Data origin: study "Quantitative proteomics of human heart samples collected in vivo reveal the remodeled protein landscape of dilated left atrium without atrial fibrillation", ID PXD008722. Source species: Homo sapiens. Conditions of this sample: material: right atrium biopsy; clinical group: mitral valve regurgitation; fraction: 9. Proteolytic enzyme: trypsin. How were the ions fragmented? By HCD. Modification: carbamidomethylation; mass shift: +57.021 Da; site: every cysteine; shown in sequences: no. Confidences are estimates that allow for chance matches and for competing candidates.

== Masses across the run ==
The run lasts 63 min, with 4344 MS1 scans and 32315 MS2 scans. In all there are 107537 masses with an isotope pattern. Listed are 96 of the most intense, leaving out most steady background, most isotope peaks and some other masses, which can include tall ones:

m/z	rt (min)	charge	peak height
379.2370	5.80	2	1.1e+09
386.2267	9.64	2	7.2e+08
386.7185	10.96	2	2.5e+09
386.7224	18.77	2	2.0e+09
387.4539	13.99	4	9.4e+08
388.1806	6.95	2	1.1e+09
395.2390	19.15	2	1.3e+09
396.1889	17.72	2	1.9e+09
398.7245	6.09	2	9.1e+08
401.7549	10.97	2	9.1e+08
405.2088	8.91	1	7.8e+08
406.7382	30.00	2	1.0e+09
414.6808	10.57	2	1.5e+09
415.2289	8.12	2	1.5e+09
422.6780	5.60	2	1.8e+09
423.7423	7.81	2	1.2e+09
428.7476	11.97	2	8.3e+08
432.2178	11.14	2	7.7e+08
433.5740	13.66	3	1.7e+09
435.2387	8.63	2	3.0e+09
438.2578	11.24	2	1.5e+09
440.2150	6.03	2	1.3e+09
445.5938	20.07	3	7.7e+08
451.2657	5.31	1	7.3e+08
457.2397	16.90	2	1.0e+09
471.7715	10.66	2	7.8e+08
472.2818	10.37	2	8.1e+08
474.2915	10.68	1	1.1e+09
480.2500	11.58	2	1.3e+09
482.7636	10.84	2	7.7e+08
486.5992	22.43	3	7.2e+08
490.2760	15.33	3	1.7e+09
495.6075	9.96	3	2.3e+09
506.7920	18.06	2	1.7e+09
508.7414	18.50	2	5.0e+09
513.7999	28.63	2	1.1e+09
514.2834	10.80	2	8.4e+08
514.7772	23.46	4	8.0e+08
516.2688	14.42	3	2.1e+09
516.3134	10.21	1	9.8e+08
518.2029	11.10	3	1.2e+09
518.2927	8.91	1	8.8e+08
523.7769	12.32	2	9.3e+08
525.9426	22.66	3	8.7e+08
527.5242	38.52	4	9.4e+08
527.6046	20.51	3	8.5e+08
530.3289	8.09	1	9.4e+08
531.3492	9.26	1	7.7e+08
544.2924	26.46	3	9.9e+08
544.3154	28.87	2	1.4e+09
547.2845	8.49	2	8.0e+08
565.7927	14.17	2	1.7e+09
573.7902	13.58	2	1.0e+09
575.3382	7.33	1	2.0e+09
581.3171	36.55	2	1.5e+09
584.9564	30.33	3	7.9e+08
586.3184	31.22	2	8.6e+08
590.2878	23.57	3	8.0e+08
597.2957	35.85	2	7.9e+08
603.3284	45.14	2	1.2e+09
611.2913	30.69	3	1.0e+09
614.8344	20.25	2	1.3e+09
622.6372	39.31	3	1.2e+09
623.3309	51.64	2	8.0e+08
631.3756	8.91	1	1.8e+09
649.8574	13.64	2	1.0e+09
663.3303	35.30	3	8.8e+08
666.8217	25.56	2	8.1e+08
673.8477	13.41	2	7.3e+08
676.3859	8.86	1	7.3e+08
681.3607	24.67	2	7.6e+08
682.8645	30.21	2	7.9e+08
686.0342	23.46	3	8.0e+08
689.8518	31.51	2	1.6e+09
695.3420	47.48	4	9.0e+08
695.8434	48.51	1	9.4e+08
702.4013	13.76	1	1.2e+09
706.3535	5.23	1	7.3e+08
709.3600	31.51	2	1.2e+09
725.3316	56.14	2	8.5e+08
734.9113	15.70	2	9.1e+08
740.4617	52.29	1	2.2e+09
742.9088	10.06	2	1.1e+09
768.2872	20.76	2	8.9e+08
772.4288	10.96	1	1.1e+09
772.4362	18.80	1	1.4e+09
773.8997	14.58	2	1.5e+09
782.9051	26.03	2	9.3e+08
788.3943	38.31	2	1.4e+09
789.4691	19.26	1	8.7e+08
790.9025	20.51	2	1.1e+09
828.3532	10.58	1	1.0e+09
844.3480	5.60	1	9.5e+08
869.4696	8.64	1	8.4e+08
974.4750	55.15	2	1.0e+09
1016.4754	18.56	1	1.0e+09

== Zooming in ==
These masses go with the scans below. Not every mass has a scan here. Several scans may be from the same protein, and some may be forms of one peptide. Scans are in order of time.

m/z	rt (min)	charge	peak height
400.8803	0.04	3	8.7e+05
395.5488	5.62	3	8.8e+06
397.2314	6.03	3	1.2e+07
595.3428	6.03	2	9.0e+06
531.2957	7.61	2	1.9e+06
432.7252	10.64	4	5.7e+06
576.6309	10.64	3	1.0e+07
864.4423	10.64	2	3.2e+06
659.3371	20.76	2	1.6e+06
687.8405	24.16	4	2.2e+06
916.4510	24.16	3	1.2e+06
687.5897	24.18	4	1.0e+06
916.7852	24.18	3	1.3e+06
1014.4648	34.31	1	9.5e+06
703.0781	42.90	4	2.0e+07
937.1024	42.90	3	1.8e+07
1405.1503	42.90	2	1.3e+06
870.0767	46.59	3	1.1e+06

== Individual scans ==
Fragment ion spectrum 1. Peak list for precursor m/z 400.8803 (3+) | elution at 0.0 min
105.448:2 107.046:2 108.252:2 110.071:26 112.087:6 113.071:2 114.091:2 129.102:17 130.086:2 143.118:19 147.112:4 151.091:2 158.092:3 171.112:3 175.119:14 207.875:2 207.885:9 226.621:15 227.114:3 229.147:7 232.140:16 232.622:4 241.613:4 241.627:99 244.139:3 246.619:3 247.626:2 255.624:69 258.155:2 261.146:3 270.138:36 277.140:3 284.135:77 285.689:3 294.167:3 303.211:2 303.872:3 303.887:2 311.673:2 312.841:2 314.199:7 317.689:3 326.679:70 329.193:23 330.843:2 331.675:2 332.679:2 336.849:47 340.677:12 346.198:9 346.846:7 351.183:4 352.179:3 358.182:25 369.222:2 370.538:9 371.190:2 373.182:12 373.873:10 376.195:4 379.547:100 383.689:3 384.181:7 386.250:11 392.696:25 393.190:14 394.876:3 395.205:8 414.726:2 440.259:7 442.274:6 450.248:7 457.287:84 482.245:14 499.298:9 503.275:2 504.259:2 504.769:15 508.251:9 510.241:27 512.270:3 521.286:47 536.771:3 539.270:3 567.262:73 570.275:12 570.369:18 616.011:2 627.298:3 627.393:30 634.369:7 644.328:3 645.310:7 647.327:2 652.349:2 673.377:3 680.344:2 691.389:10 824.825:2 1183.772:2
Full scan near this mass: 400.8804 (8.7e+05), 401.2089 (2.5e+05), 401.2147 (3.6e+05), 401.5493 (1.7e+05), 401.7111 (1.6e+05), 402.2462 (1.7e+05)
Marked peaks:
147.112 y1
303.211 y2
450.248 y3
521.286 y4
261.146 y4++
634.369 y5
317.689 y5++
691.389 y6
346.198 y6++
414.726 y7++
244.139 b2
373.182 b3
510.241 b4
255.624 b4++
567.262 b5
284.135 b5++
680.344 b6
340.677 b6++
376.195 b7++
129.102 y1-H2O
130.086 y1-NH3
386.250 y3-CH4SO
457.287 y4-CH4SO
503.275 y4-H2O
504.259 y4-NH3
229.147 y4-CH4SO++
570.369 y5-CH4SO
285.689 y5-CH4SO++
627.393 y6-CH4SO
314.199 y6-CH4SO++
227.114 b2-NH3
246.619 b4-H2O++
331.675 b6-H2O++
482.245 a4
539.270 a5
652.349 a6
379.547 precursor-CH4SO+++
394.876 precursor-H2O+++
395.205 precursor-NH3+++
110.071 imm(H)
112.087 imm(R-NH3)
Likeliest peptide: SREHGIAM(ox)RK, probability 99%
From: COX assembly mitochondrial protein 2 homolog (CMC2, Q9NRP2)

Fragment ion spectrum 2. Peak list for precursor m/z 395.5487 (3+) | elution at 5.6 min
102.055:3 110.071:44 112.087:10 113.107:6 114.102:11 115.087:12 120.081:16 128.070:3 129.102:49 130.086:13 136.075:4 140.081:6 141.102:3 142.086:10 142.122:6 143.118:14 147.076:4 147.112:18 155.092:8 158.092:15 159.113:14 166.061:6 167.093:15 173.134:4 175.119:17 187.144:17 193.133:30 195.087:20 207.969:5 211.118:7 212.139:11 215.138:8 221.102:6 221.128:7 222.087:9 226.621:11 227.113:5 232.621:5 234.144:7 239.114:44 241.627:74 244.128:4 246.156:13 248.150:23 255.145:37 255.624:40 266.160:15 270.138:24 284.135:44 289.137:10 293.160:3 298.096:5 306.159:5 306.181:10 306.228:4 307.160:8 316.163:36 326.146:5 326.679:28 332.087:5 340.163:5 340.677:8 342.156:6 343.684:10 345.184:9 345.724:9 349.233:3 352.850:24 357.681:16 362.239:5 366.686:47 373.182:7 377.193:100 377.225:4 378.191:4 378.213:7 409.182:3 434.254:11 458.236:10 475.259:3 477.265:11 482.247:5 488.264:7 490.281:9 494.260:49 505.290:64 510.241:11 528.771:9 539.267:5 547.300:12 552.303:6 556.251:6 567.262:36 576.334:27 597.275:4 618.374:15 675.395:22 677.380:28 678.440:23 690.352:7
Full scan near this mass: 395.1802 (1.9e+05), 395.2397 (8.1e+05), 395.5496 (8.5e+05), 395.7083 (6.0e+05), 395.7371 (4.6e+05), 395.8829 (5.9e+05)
Compared with scan 1, this peptide measures about 15.99 Da lighter. The peaks in common include that scan's b3, b4, b4++, b5, b5++, b6++ and y1. Moved by the same mass: that scan's y3 to 434.254, y4 to 505.290, y5 to 618.374, y6 to 675.395.
Marked peaks:
147.112 y1
434.254 y3
505.290 y4
618.374 y5
675.395 y6
373.182 b3
510.241 b4
255.624 b4++
567.262 b5
284.135 b5++
340.677 b6++
129.102 y1-H2O
130.086 y1-NH3
488.264 y4-NH3
227.113 b2-NH3
345.184 a3
482.247 a4
539.267 a5
102.055 imm(E)
110.071 imm(H)
112.087 imm(R-NH3)
Likeliest peptide: SREHGIAMRK, probability 99%
From: COX assembly mitochondrial protein 2 homolog (CMC2, Q9NRP2)

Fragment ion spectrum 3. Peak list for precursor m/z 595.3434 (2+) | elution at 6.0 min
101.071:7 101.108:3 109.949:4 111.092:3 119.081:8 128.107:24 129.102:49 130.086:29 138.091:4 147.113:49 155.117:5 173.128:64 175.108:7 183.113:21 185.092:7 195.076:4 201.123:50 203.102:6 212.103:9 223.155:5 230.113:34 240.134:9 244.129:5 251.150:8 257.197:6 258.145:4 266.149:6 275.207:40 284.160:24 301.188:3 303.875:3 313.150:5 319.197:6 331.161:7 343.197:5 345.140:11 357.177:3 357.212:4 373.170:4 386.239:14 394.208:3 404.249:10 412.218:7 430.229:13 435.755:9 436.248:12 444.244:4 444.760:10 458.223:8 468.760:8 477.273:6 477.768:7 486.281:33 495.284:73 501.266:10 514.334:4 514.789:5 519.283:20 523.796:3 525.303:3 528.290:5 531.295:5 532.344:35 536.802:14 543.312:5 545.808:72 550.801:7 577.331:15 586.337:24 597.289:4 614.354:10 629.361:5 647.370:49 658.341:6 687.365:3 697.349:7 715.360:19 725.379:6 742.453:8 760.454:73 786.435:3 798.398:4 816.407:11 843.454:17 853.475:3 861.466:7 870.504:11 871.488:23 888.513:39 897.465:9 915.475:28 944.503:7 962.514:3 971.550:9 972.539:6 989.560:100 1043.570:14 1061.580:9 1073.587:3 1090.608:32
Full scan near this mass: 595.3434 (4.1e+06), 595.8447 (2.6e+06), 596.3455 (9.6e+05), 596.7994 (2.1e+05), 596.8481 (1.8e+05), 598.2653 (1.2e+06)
Marked peaks:
147.113 y1
275.207 y2
404.249 y3
532.344 y4
647.370 y5
760.454 y6
888.513 y7
444.760 y7++
989.560 y8
495.284 y8++
1090.608 y9
545.808 y9++
201.123 b2
430.229 b4
543.312 b5
658.341 b6
786.435 b7
915.475 b8
1043.570 b9
129.102 y1-H2O
130.086 y1-NH3
257.197 y2-H2O
386.239 y3-H2O
514.334 y4-H2O
629.361 y5-H2O
870.504 y7-H2O
871.488 y7-NH3
435.755 y7-H2O++
436.248 y7-NH3++
971.550 y8-H2O
972.539 y8-NH3
486.281 y8-H2O++
1073.587 y9-NH3
536.802 y9-H2O++
183.113 b2-H2O
284.160 b3-H2O
412.218 b4-H2O
525.303 b5-H2O
897.465 b8-H2O
173.128 a2
586.337 precursor-H2O++
175.108 TT-CO internal
185.092 TT-H2O internal
203.102 TT internal
212.103 TQ-H2O internal
230.113 TQ internal
240.134 KE-H2O internal
244.129 DK internal
258.145 KE internal
313.150 TTQ-H2O internal
331.161 TTQ internal
343.197 TQI internal
357.177 QID internal
357.212 IDK internal
373.170 DKE internal
444.244 TTQI internal
458.223 TQID internal
501.266 DKEK internal
101.071 imm(Q)
101.108 imm(K)
Likeliest peptide: VTTQIDKEKK, probability 99%
From: STE20-like serine/threonine-protein kinase (SLK, Q9H2G2)

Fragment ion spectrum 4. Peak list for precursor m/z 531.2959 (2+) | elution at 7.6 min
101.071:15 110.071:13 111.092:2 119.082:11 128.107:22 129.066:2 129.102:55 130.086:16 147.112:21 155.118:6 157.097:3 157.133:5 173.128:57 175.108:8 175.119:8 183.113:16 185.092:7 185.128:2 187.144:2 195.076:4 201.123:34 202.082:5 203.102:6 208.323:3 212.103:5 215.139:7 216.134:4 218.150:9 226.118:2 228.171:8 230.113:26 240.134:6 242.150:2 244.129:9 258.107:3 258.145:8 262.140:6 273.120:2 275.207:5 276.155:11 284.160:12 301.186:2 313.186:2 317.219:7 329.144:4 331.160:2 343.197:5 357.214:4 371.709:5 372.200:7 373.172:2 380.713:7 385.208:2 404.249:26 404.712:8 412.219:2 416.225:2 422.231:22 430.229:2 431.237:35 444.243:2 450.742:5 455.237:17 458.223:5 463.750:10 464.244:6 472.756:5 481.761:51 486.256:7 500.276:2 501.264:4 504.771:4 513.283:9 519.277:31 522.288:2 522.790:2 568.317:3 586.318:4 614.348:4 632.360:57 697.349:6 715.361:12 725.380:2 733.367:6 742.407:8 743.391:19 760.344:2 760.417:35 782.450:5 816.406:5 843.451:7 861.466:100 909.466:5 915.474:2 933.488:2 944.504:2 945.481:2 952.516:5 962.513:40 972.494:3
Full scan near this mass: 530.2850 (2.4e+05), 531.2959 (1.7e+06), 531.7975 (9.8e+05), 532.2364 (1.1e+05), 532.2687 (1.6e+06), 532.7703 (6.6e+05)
Against scan 3, this peptide measures about 128.10 Da lighter. Shared peaks include that scan's b2, b4, b8 and y1. Moved by the same mass: that scan's y3 to 276.155 (y2 here), y4 to 404.249 (y3 here), y5 to 519.277 (y4 here), y6 to 632.360 (y5 here), y7 to 760.417 (y6 here).
Marked peaks:
147.112 y1
276.155 y2
404.249 y3
519.277 y4
632.360 y5
760.417 y6
380.713 y6++
861.466 y7
431.237 y7++
962.513 y8
481.761 y8++
201.123 b2
430.229 b4
915.474 b8
129.102 y1-H2O
130.086 y1-NH3
258.145 y2-H2O
501.264 y4-H2O
614.348 y5-H2O
742.407 y6-H2O
743.391 y6-NH3
371.709 y6-H2O++
372.200 y6-NH3++
843.451 y7-H2O
422.231 y7-H2O++
944.504 y8-H2O
945.481 y8-NH3
472.756 y8-H2O++
183.113 b2-H2O
284.160 b3-H2O
412.219 b4-H2O
385.208 b7-NH3++
173.128 a2
522.288 precursor-H2O++
175.108 TT-CO internal
185.092 TT-H2O internal
203.102 TT internal
212.103 TQ-H2O internal
216.134 DK-CO internal
230.113 TQ internal
242.150 QI internal
244.129 DK internal
331.160 TTQ internal
343.197 TQI internal
357.214 IDK internal
373.172 DKE internal
444.243 TTQI internal
458.223 TQID internal
486.256 IDKE internal
101.071 imm(Q)
522.790 precursor-H2O++ isotope
Likeliest peptide: VTTQIDKEK, probability 99%
From: STE20-like serine/threonine-protein kinase (SLK, Q9H2G2)

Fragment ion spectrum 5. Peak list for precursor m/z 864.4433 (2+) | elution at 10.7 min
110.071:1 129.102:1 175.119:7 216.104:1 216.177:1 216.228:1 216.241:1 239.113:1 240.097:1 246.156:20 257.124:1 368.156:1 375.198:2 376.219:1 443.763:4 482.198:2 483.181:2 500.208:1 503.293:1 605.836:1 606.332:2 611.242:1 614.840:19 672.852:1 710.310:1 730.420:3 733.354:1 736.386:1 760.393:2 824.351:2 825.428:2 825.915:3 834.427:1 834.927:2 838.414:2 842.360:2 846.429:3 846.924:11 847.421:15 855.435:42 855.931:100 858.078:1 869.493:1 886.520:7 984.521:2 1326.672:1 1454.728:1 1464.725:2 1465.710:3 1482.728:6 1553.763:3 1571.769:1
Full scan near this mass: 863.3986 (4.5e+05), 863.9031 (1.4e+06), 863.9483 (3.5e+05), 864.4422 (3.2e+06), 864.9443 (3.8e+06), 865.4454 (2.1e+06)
Marked peaks:
175.119 y1
246.156 y2
375.198 y3
503.293 y4
730.420 y6
886.520 y7
443.763 y7++
614.840 y10++
736.386 y12++
257.124 b2
500.208 b4
842.360 b7
1482.728 b12
1553.763 b13
869.493 y7-NH3
984.521 y8-NH3
605.836 y10-H2O++
606.332 y10-NH3++
1326.672 y11-NH3
1454.728 y12-NH3
239.113 b2-H2O
240.097 b2-NH3
368.156 b3-NH3
482.198 b4-H2O
483.181 b4-NH3
611.242 b5-NH3
710.310 b6-NH3
824.351 b7-H2O
1464.725 b12-H2O
1465.710 b12-NH3
733.354 b12-NH3++
855.435 precursor-H2O++
855.931 precursor-NH3++
Likeliest peptide: QQQDQVDRNIKEAR, probability 99%
From: Non-POU domain-containing octamer-binding protein (NONO, Q15233)

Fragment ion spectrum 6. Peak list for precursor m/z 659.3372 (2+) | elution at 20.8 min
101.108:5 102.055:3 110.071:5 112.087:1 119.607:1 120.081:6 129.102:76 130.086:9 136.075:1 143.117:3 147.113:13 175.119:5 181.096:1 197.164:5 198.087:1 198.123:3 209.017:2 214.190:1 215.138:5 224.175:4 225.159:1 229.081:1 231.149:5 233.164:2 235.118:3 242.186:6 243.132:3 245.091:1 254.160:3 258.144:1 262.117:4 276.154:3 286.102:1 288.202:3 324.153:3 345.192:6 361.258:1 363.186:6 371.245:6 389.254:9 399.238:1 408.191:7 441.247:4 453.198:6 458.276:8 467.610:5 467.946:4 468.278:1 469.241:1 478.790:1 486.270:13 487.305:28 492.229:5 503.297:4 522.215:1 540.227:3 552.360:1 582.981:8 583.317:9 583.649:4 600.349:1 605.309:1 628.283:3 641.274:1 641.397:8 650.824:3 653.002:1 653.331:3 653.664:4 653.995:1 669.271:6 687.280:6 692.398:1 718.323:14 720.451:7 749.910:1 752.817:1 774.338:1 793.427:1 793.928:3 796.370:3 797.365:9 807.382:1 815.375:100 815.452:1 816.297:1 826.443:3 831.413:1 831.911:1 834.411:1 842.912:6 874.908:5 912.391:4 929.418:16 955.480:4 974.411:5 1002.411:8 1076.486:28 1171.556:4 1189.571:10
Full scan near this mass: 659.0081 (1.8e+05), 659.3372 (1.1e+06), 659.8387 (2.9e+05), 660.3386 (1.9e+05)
Marked peaks:
147.113 y1
276.154 y2
363.186 y3
492.229 y4
718.323 y6
815.375 y7
408.191 y7++
929.418 y8
1076.486 y9
1189.571 y10
242.186 b2
389.254 b3
503.297 b4
600.349 b5
826.443 b7
955.480 b8
1171.556 b10
129.102 y1-H2O
130.086 y1-NH3
258.144 y2-H2O
797.365 y7-H2O
912.391 y8-NH3
224.175 b2-H2O
225.159 b2-NH3
371.245 b3-H2O
486.270 b4-NH3
583.317 b5-NH3
469.241 b8-H2O++
101.108 a1
214.190 a2
361.258 a3
650.824 precursor-NH3++
262.117 FN internal
324.153 PPE internal
453.198 PPEE internal
540.227 PPEES internal
669.271 PPEESE internal
102.055 imm(E)
120.081 imm(F)
Likeliest peptide: KLFNPPEESEK, probability 99%
From: COX assembly mitochondrial protein 2 homolog (CMC2, Q9NRP2)

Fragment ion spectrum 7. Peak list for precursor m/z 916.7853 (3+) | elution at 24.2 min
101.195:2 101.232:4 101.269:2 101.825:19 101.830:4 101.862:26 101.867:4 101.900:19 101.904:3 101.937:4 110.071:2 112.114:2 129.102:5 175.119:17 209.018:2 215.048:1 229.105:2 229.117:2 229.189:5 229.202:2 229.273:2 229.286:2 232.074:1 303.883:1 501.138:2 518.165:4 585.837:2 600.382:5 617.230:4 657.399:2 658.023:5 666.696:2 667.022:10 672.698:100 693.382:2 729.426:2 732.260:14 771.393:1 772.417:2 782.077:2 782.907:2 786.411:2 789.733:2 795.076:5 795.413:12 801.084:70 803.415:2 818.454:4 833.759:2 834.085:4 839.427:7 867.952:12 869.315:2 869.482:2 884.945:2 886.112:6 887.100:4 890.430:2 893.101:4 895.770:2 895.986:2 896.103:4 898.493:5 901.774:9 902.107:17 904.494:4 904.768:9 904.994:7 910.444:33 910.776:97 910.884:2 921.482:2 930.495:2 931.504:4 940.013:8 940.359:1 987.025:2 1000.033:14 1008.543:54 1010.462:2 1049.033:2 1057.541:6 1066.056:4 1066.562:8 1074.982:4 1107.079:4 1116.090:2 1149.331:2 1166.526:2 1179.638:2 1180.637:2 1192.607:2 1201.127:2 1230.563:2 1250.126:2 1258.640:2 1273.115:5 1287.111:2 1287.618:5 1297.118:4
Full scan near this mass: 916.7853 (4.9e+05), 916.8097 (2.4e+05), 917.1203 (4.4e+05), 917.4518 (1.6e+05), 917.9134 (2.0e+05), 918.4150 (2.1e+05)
Marked peaks:
175.119 y1
600.382 y5
729.426 y6
585.837 y9++
693.382 y11++
818.454 y13++
904.494 y15++
940.013 y16++
1008.543 y17++
1066.056 y18++
1201.127 y21++
801.084 y21+++
1258.640 y22++
839.427 y22+++
232.074 b2
518.165 b5
617.230 b6
732.260 b7
869.315 b8
940.359 b9
1230.563 b22++
1287.111 b23++
895.986 y15-NH3++
931.504 y16-NH3++
1000.033 y17-NH3++
1057.541 y18-NH3++
1107.079 y19-NH3++
1192.607 y21-NH3++
1250.126 y22-NH3++
501.138 b5-NH3
910.444 precursor-H2O+++
910.776 precursor-NH3+++
110.071 imm(H)
904.994 y15++ isotope
1066.562 y18++ isotope
1287.618 b23++ isotope
Likeliest peptide: ACDGNVDHAATHITNRREELAQIR with an M+1 precursor, probability 99%
From: NEDD8 ultimate buster 1 (NUB1, Q9Y5A7)

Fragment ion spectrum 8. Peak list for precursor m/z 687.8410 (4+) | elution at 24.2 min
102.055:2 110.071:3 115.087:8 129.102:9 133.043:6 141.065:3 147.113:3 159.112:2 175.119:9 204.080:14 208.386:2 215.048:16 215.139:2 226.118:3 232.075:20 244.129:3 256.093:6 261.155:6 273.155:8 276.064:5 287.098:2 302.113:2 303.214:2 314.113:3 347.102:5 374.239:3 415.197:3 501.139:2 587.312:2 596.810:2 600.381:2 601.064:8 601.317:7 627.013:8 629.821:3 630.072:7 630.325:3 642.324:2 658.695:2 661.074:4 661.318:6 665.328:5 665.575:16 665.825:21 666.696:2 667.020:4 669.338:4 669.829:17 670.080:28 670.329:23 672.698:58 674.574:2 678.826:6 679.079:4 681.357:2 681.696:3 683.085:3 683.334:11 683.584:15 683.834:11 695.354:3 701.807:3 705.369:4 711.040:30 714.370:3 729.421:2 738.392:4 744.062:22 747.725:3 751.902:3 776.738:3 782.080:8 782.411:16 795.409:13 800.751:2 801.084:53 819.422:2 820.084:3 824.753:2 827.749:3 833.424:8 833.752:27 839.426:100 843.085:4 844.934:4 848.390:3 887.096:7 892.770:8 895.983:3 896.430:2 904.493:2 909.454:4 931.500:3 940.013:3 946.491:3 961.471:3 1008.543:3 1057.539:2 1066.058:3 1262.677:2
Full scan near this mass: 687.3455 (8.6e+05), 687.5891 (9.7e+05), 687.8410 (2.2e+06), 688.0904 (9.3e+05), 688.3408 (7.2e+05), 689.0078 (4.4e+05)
Marked peaks:
175.119 y1
600.381 y5
729.421 y6
904.493 y15++
940.013 y16++
627.013 y16+++
1008.543 y17++
672.698 y17+++
1066.058 y18++
711.040 y18+++
744.062 y19+++
782.080 y20+++
801.084 y21+++
601.064 y21++++
839.426 y22+++
629.821 y22++++
892.770 y23+++
669.829 y23++++
232.075 b2
347.102 b3
895.983 y15-NH3++
931.500 y16-NH3++
1057.539 y18-NH3++
501.139 b5-NH3
204.080 a2
683.085 precursor-H2O++++
683.334 precursor-NH3++++
215.139 IT internal
226.118 AAT-H2O internal
244.129 AAT internal
276.064 CD internal
287.098 DGN internal
102.055 imm(E)
110.071 imm(H)
133.043 imm(C(cam))
601.317 y21++++ isotope
630.072 y22++++ isotope
630.325 y22++++ 2nd isotope
670.080 y23++++ isotope
670.329 y23++++ 2nd isotope
683.584 precursor-NH3++++ isotope
683.834 precursor-NH3++++ 2nd isotope
782.411 y20+++ isotope
Likeliest peptide: ACDGNVDHAATHITNRREELAQIR with an M+1 precursor, probability 99%
From: NEDD8 ultimate buster 1 (NUB1, Q9Y5A7)

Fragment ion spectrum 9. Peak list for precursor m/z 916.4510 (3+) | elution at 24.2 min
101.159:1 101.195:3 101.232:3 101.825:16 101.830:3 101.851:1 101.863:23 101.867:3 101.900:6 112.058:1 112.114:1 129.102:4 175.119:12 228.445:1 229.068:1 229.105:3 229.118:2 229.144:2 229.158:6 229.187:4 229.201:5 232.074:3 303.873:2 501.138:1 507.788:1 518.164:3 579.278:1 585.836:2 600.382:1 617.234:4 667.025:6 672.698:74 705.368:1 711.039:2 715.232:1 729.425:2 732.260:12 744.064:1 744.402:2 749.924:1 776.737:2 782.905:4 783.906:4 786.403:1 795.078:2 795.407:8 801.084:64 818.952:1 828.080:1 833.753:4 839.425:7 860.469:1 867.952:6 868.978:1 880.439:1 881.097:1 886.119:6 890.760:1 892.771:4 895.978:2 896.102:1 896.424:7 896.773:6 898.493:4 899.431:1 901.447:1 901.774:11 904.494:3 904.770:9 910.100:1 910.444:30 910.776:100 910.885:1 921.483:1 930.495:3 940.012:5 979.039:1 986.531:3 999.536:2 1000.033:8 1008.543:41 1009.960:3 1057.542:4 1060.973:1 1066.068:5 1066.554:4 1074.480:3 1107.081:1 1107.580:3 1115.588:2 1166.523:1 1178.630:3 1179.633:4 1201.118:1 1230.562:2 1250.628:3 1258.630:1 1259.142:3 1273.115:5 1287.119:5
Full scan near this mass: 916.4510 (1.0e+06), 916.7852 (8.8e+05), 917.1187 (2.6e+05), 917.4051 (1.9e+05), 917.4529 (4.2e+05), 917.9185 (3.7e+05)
Marked peaks:
175.119 y1
600.382 y5
729.425 y6
507.788 y8++
585.836 y9++
749.924 y12++
868.978 y14++
904.494 y15++
940.012 y16++
1008.543 y17++
1066.068 y18++
1115.588 y19++
1201.118 y21++
801.084 y21+++
1258.630 y22++
839.425 y22+++
892.771 y23+++
232.074 b2
518.164 b5
617.234 b6
732.260 b7
1009.960 b18++
1074.480 b19++
1230.562 b22++
1287.119 b23++
860.469 y14-NH3++
895.978 y15-NH3++
999.536 y17-H2O++
1000.033 y17-NH3++
1057.542 y18-NH3++
1107.081 y19-NH3++
501.138 b5-NH3
715.232 b7-NH3
910.444 precursor-H2O+++
910.776 precursor-NH3+++
1259.142 y22++ isotope
Likeliest peptide: ACDGNVDHAATHITNRREELAQIR, probability 99%
From: NEDD8 ultimate buster 1 (NUB1, Q9Y5A7)

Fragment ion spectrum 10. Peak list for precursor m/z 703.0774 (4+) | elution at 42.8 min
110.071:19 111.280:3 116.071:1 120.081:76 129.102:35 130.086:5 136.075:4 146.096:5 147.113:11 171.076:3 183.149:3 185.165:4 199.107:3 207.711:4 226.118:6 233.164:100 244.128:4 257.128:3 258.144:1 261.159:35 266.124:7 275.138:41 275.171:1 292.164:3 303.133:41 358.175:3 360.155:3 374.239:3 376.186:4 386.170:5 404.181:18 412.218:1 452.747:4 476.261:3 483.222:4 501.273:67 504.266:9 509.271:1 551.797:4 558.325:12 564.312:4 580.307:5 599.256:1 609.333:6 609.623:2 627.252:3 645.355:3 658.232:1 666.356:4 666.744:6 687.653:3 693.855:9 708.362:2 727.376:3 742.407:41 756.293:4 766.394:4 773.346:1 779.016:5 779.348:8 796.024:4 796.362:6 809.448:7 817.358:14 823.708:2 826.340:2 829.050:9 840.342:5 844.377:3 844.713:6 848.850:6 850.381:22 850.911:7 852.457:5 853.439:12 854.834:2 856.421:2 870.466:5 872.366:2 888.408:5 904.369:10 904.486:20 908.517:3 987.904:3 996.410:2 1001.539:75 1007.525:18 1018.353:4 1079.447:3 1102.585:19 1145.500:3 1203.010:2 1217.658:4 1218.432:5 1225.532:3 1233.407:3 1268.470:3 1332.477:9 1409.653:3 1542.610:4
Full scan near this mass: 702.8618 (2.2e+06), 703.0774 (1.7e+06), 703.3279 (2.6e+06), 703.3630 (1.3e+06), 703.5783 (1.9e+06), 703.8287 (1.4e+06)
Marked peaks:
147.113 y1
374.239 y3
558.325 y5
645.355 y6
742.407 y7
870.466 y8
1007.525 y9
504.266 y9++
1217.658 y11
609.333 y11++
666.356 y12++
766.394 y14++
779.016 y20+++
1225.532 y21++
817.358 y21+++
261.159 b2
850.381 b22+++
129.102 y1-H2O
130.086 y1-NH3
244.128 y2-NH3
852.457 y8-H2O
853.439 y8-NH3
551.797 y10-H2O++
233.164 a2
226.118 QP internal
266.124 HQ internal
412.218 PSLN internal
476.261 PLHQ internal
110.071 imm(H)
120.081 imm(F)
779.348 y20+++ isotope
Likeliest peptide: FIVDGW(diox)HEM(ox)DAENPLHQPSPSLNK, probability 80%
From: Hydroxyacyl-coenzyme A dehydrogenase, mitochondrial (HADH, Q16836), if the peptide is right

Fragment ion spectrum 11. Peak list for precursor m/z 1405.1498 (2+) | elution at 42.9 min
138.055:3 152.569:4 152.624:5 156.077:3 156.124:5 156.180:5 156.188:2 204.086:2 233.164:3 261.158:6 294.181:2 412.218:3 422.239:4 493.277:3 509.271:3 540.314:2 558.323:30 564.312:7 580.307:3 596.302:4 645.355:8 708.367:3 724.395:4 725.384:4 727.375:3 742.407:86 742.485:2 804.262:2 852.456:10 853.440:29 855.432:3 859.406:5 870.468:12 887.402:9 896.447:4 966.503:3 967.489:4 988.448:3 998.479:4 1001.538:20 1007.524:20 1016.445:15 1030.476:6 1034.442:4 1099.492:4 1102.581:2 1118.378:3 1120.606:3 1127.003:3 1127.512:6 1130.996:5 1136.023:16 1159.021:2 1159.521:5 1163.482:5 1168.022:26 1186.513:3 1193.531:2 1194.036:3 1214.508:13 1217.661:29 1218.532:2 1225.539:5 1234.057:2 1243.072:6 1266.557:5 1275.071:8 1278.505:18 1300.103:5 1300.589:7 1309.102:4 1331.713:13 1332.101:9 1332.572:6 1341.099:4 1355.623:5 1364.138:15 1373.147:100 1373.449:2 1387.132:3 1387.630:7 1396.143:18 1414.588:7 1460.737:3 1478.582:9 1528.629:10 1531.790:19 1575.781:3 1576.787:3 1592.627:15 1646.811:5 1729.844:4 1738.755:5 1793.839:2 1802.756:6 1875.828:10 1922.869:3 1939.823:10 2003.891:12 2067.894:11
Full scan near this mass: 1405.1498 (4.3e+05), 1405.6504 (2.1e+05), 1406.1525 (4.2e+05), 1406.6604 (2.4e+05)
Marked peaks:
558.323 y5
645.355 y6
742.407 y7
870.468 y8
1007.524 y9
1120.606 y10
1217.661 y11
1331.713 y12
1460.737 y13
1531.790 y14
1646.811 y15
1793.839 y16
1922.869 y17
1030.476 y18++
1168.022 y20++
1225.539 y21++
261.158 b2
887.402 b7
1016.445 b8
1163.482 b9
1278.505 b10
1478.582 b12
1592.627 b13
1802.756 b15
1939.823 b16
2067.894 b17
1034.442 b17++
1218.532 b21++
1275.071 b22++
1332.101 b23++
540.314 y5-H2O
724.395 y7-H2O
725.384 y7-NH3
852.456 y8-H2O
853.440 y8-NH3
1729.844 y16-CH4SO
998.479 y18-CH4SO++
1130.996 y19-NH3++
1136.023 y20-CH4SO++
1159.021 y20-H2O++
1193.531 y21-CH4SO++
1214.508 b10-CH4SO
1414.588 b12-CH4SO
1528.629 b13-CH4SO
1875.828 b16-CH4SO
2003.891 b17-CH4SO
1266.557 b22-NH3++
233.164 a2
859.406 a7
988.448 a8
1373.147 precursor-CH4SO++
1396.143 precursor-H2O++
412.218 PSLN internal
596.302 PSPSLN internal
1194.036 y21-CH4SO++ isotope
Likeliest peptide: FIVDGW(diox)HEM(ox)DAENPLHQPSPSLNK, probability 85%
From: Hydroxyacyl-coenzyme A dehydrogenase, mitochondrial (HADH, Q16836)

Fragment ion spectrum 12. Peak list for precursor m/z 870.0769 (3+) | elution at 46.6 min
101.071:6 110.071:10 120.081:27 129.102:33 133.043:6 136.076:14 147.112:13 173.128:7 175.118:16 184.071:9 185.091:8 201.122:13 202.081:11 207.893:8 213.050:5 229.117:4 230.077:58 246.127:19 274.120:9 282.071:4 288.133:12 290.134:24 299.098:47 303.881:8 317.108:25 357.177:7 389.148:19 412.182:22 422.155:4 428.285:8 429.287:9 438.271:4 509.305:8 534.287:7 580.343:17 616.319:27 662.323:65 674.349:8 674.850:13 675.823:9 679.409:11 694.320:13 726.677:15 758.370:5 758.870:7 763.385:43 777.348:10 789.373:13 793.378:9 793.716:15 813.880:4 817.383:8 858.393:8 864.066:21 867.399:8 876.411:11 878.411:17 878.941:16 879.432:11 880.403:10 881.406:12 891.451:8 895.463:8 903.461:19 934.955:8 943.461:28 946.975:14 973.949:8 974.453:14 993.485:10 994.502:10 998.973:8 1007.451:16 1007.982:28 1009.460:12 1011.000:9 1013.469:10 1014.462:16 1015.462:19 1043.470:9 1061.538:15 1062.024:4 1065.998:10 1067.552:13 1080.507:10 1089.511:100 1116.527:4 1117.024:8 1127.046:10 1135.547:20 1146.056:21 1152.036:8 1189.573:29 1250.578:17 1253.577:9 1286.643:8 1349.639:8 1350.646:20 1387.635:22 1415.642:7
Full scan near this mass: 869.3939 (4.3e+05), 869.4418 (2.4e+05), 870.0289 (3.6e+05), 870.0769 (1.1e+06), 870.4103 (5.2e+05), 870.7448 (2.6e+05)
Marked peaks:
175.118 y1
616.319 y5
763.385 y6
878.411 y7
1007.451 y8
1135.547 y9
1250.578 y10
1387.635 y11
694.320 y11++
758.370 y12++
878.941 y14++
943.461 y15++
1007.982 y16++
1089.511 y17++
1146.056 y18++
1189.573 y19++
793.378 y19+++
230.077 b2
317.108 b3
813.880 y13-NH3++
934.955 y15-NH3++
998.973 y16-H2O++
213.050 b2-NH3
299.098 b3-H2O
412.182 b4-H2O
202.081 a2
864.066 precursor-NH3+++
173.128 SI-CO internal
201.122 SI internal
274.120 SW internal
422.155 YEE internal
101.071 imm(Q)
110.071 imm(H)
120.081 imm(F)
136.076 imm(Y)
758.870 y12++ isotope
793.716 y19+++ isotope
Likeliest peptide: NDSIYEELQKHDKEDFPASWR with an M+1 precursor, probability 99%
From: Bis(5'-adenosyl)-triphosphatase (FHIT, P49789)

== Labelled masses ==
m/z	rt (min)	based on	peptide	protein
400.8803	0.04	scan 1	SREHGIAM(ox)RK	CMC2
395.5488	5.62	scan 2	SREHGIAMRK	CMC2
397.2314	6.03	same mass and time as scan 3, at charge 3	VTTQIDKEKK	SLK
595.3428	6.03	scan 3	VTTQIDKEKK	SLK
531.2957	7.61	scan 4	VTTQIDKEK	SLK
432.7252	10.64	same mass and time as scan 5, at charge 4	QQQDQVDRNIKEAR	NONO
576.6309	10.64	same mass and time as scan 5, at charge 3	QQQDQVDRNIKEAR	NONO
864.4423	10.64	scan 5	QQQDQVDRNIKEAR	NONO
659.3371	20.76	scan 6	KLFNPPEESEK	CMC2
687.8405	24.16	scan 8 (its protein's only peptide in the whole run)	ACDGNVDHAATHITNRREELAQIR with an M+1 precursor	NUB1 (rests on one peptide)
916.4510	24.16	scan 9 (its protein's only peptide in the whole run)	ACDGNVDHAATHITNRREELAQIR	NUB1 (rests on one peptide)
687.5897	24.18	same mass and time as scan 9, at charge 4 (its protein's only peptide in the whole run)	ACDGNVDHAATHITNRREELAQIR	NUB1 (rests on one peptide)
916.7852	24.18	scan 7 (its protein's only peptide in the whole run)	ACDGNVDHAATHITNRREELAQIR with an M+1 precursor	NUB1 (rests on one peptide)
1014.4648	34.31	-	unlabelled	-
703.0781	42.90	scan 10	FIVDGW(diox)HEM(ox)DAENPLHQPSPSLNK (uncertain)	HADH, if the peptide is right
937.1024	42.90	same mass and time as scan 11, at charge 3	FIVDGW(diox)HEM(ox)DAENPLHQPSPSLNK	HADH
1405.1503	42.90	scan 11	FIVDGW(diox)HEM(ox)DAENPLHQPSPSLNK	HADH
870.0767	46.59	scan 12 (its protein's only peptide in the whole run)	NDSIYEELQKHDKEDFPASWR with an M+1 precursor	FHIT (rests on one peptide)

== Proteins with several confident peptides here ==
- Scans 1, 2 and 6: 2 peptides of COX assembly mitochondrial protein 2 homolog (CMC2, Q9NRP2). These scans cover residues 59-79 of its 79 residues.
- Scans 3 and 4: 2 peptides of STE20-like serine/threonine-protein kinase (SLK, Q9H2G2). These scans cover residues 675-684 of its 1235 residues.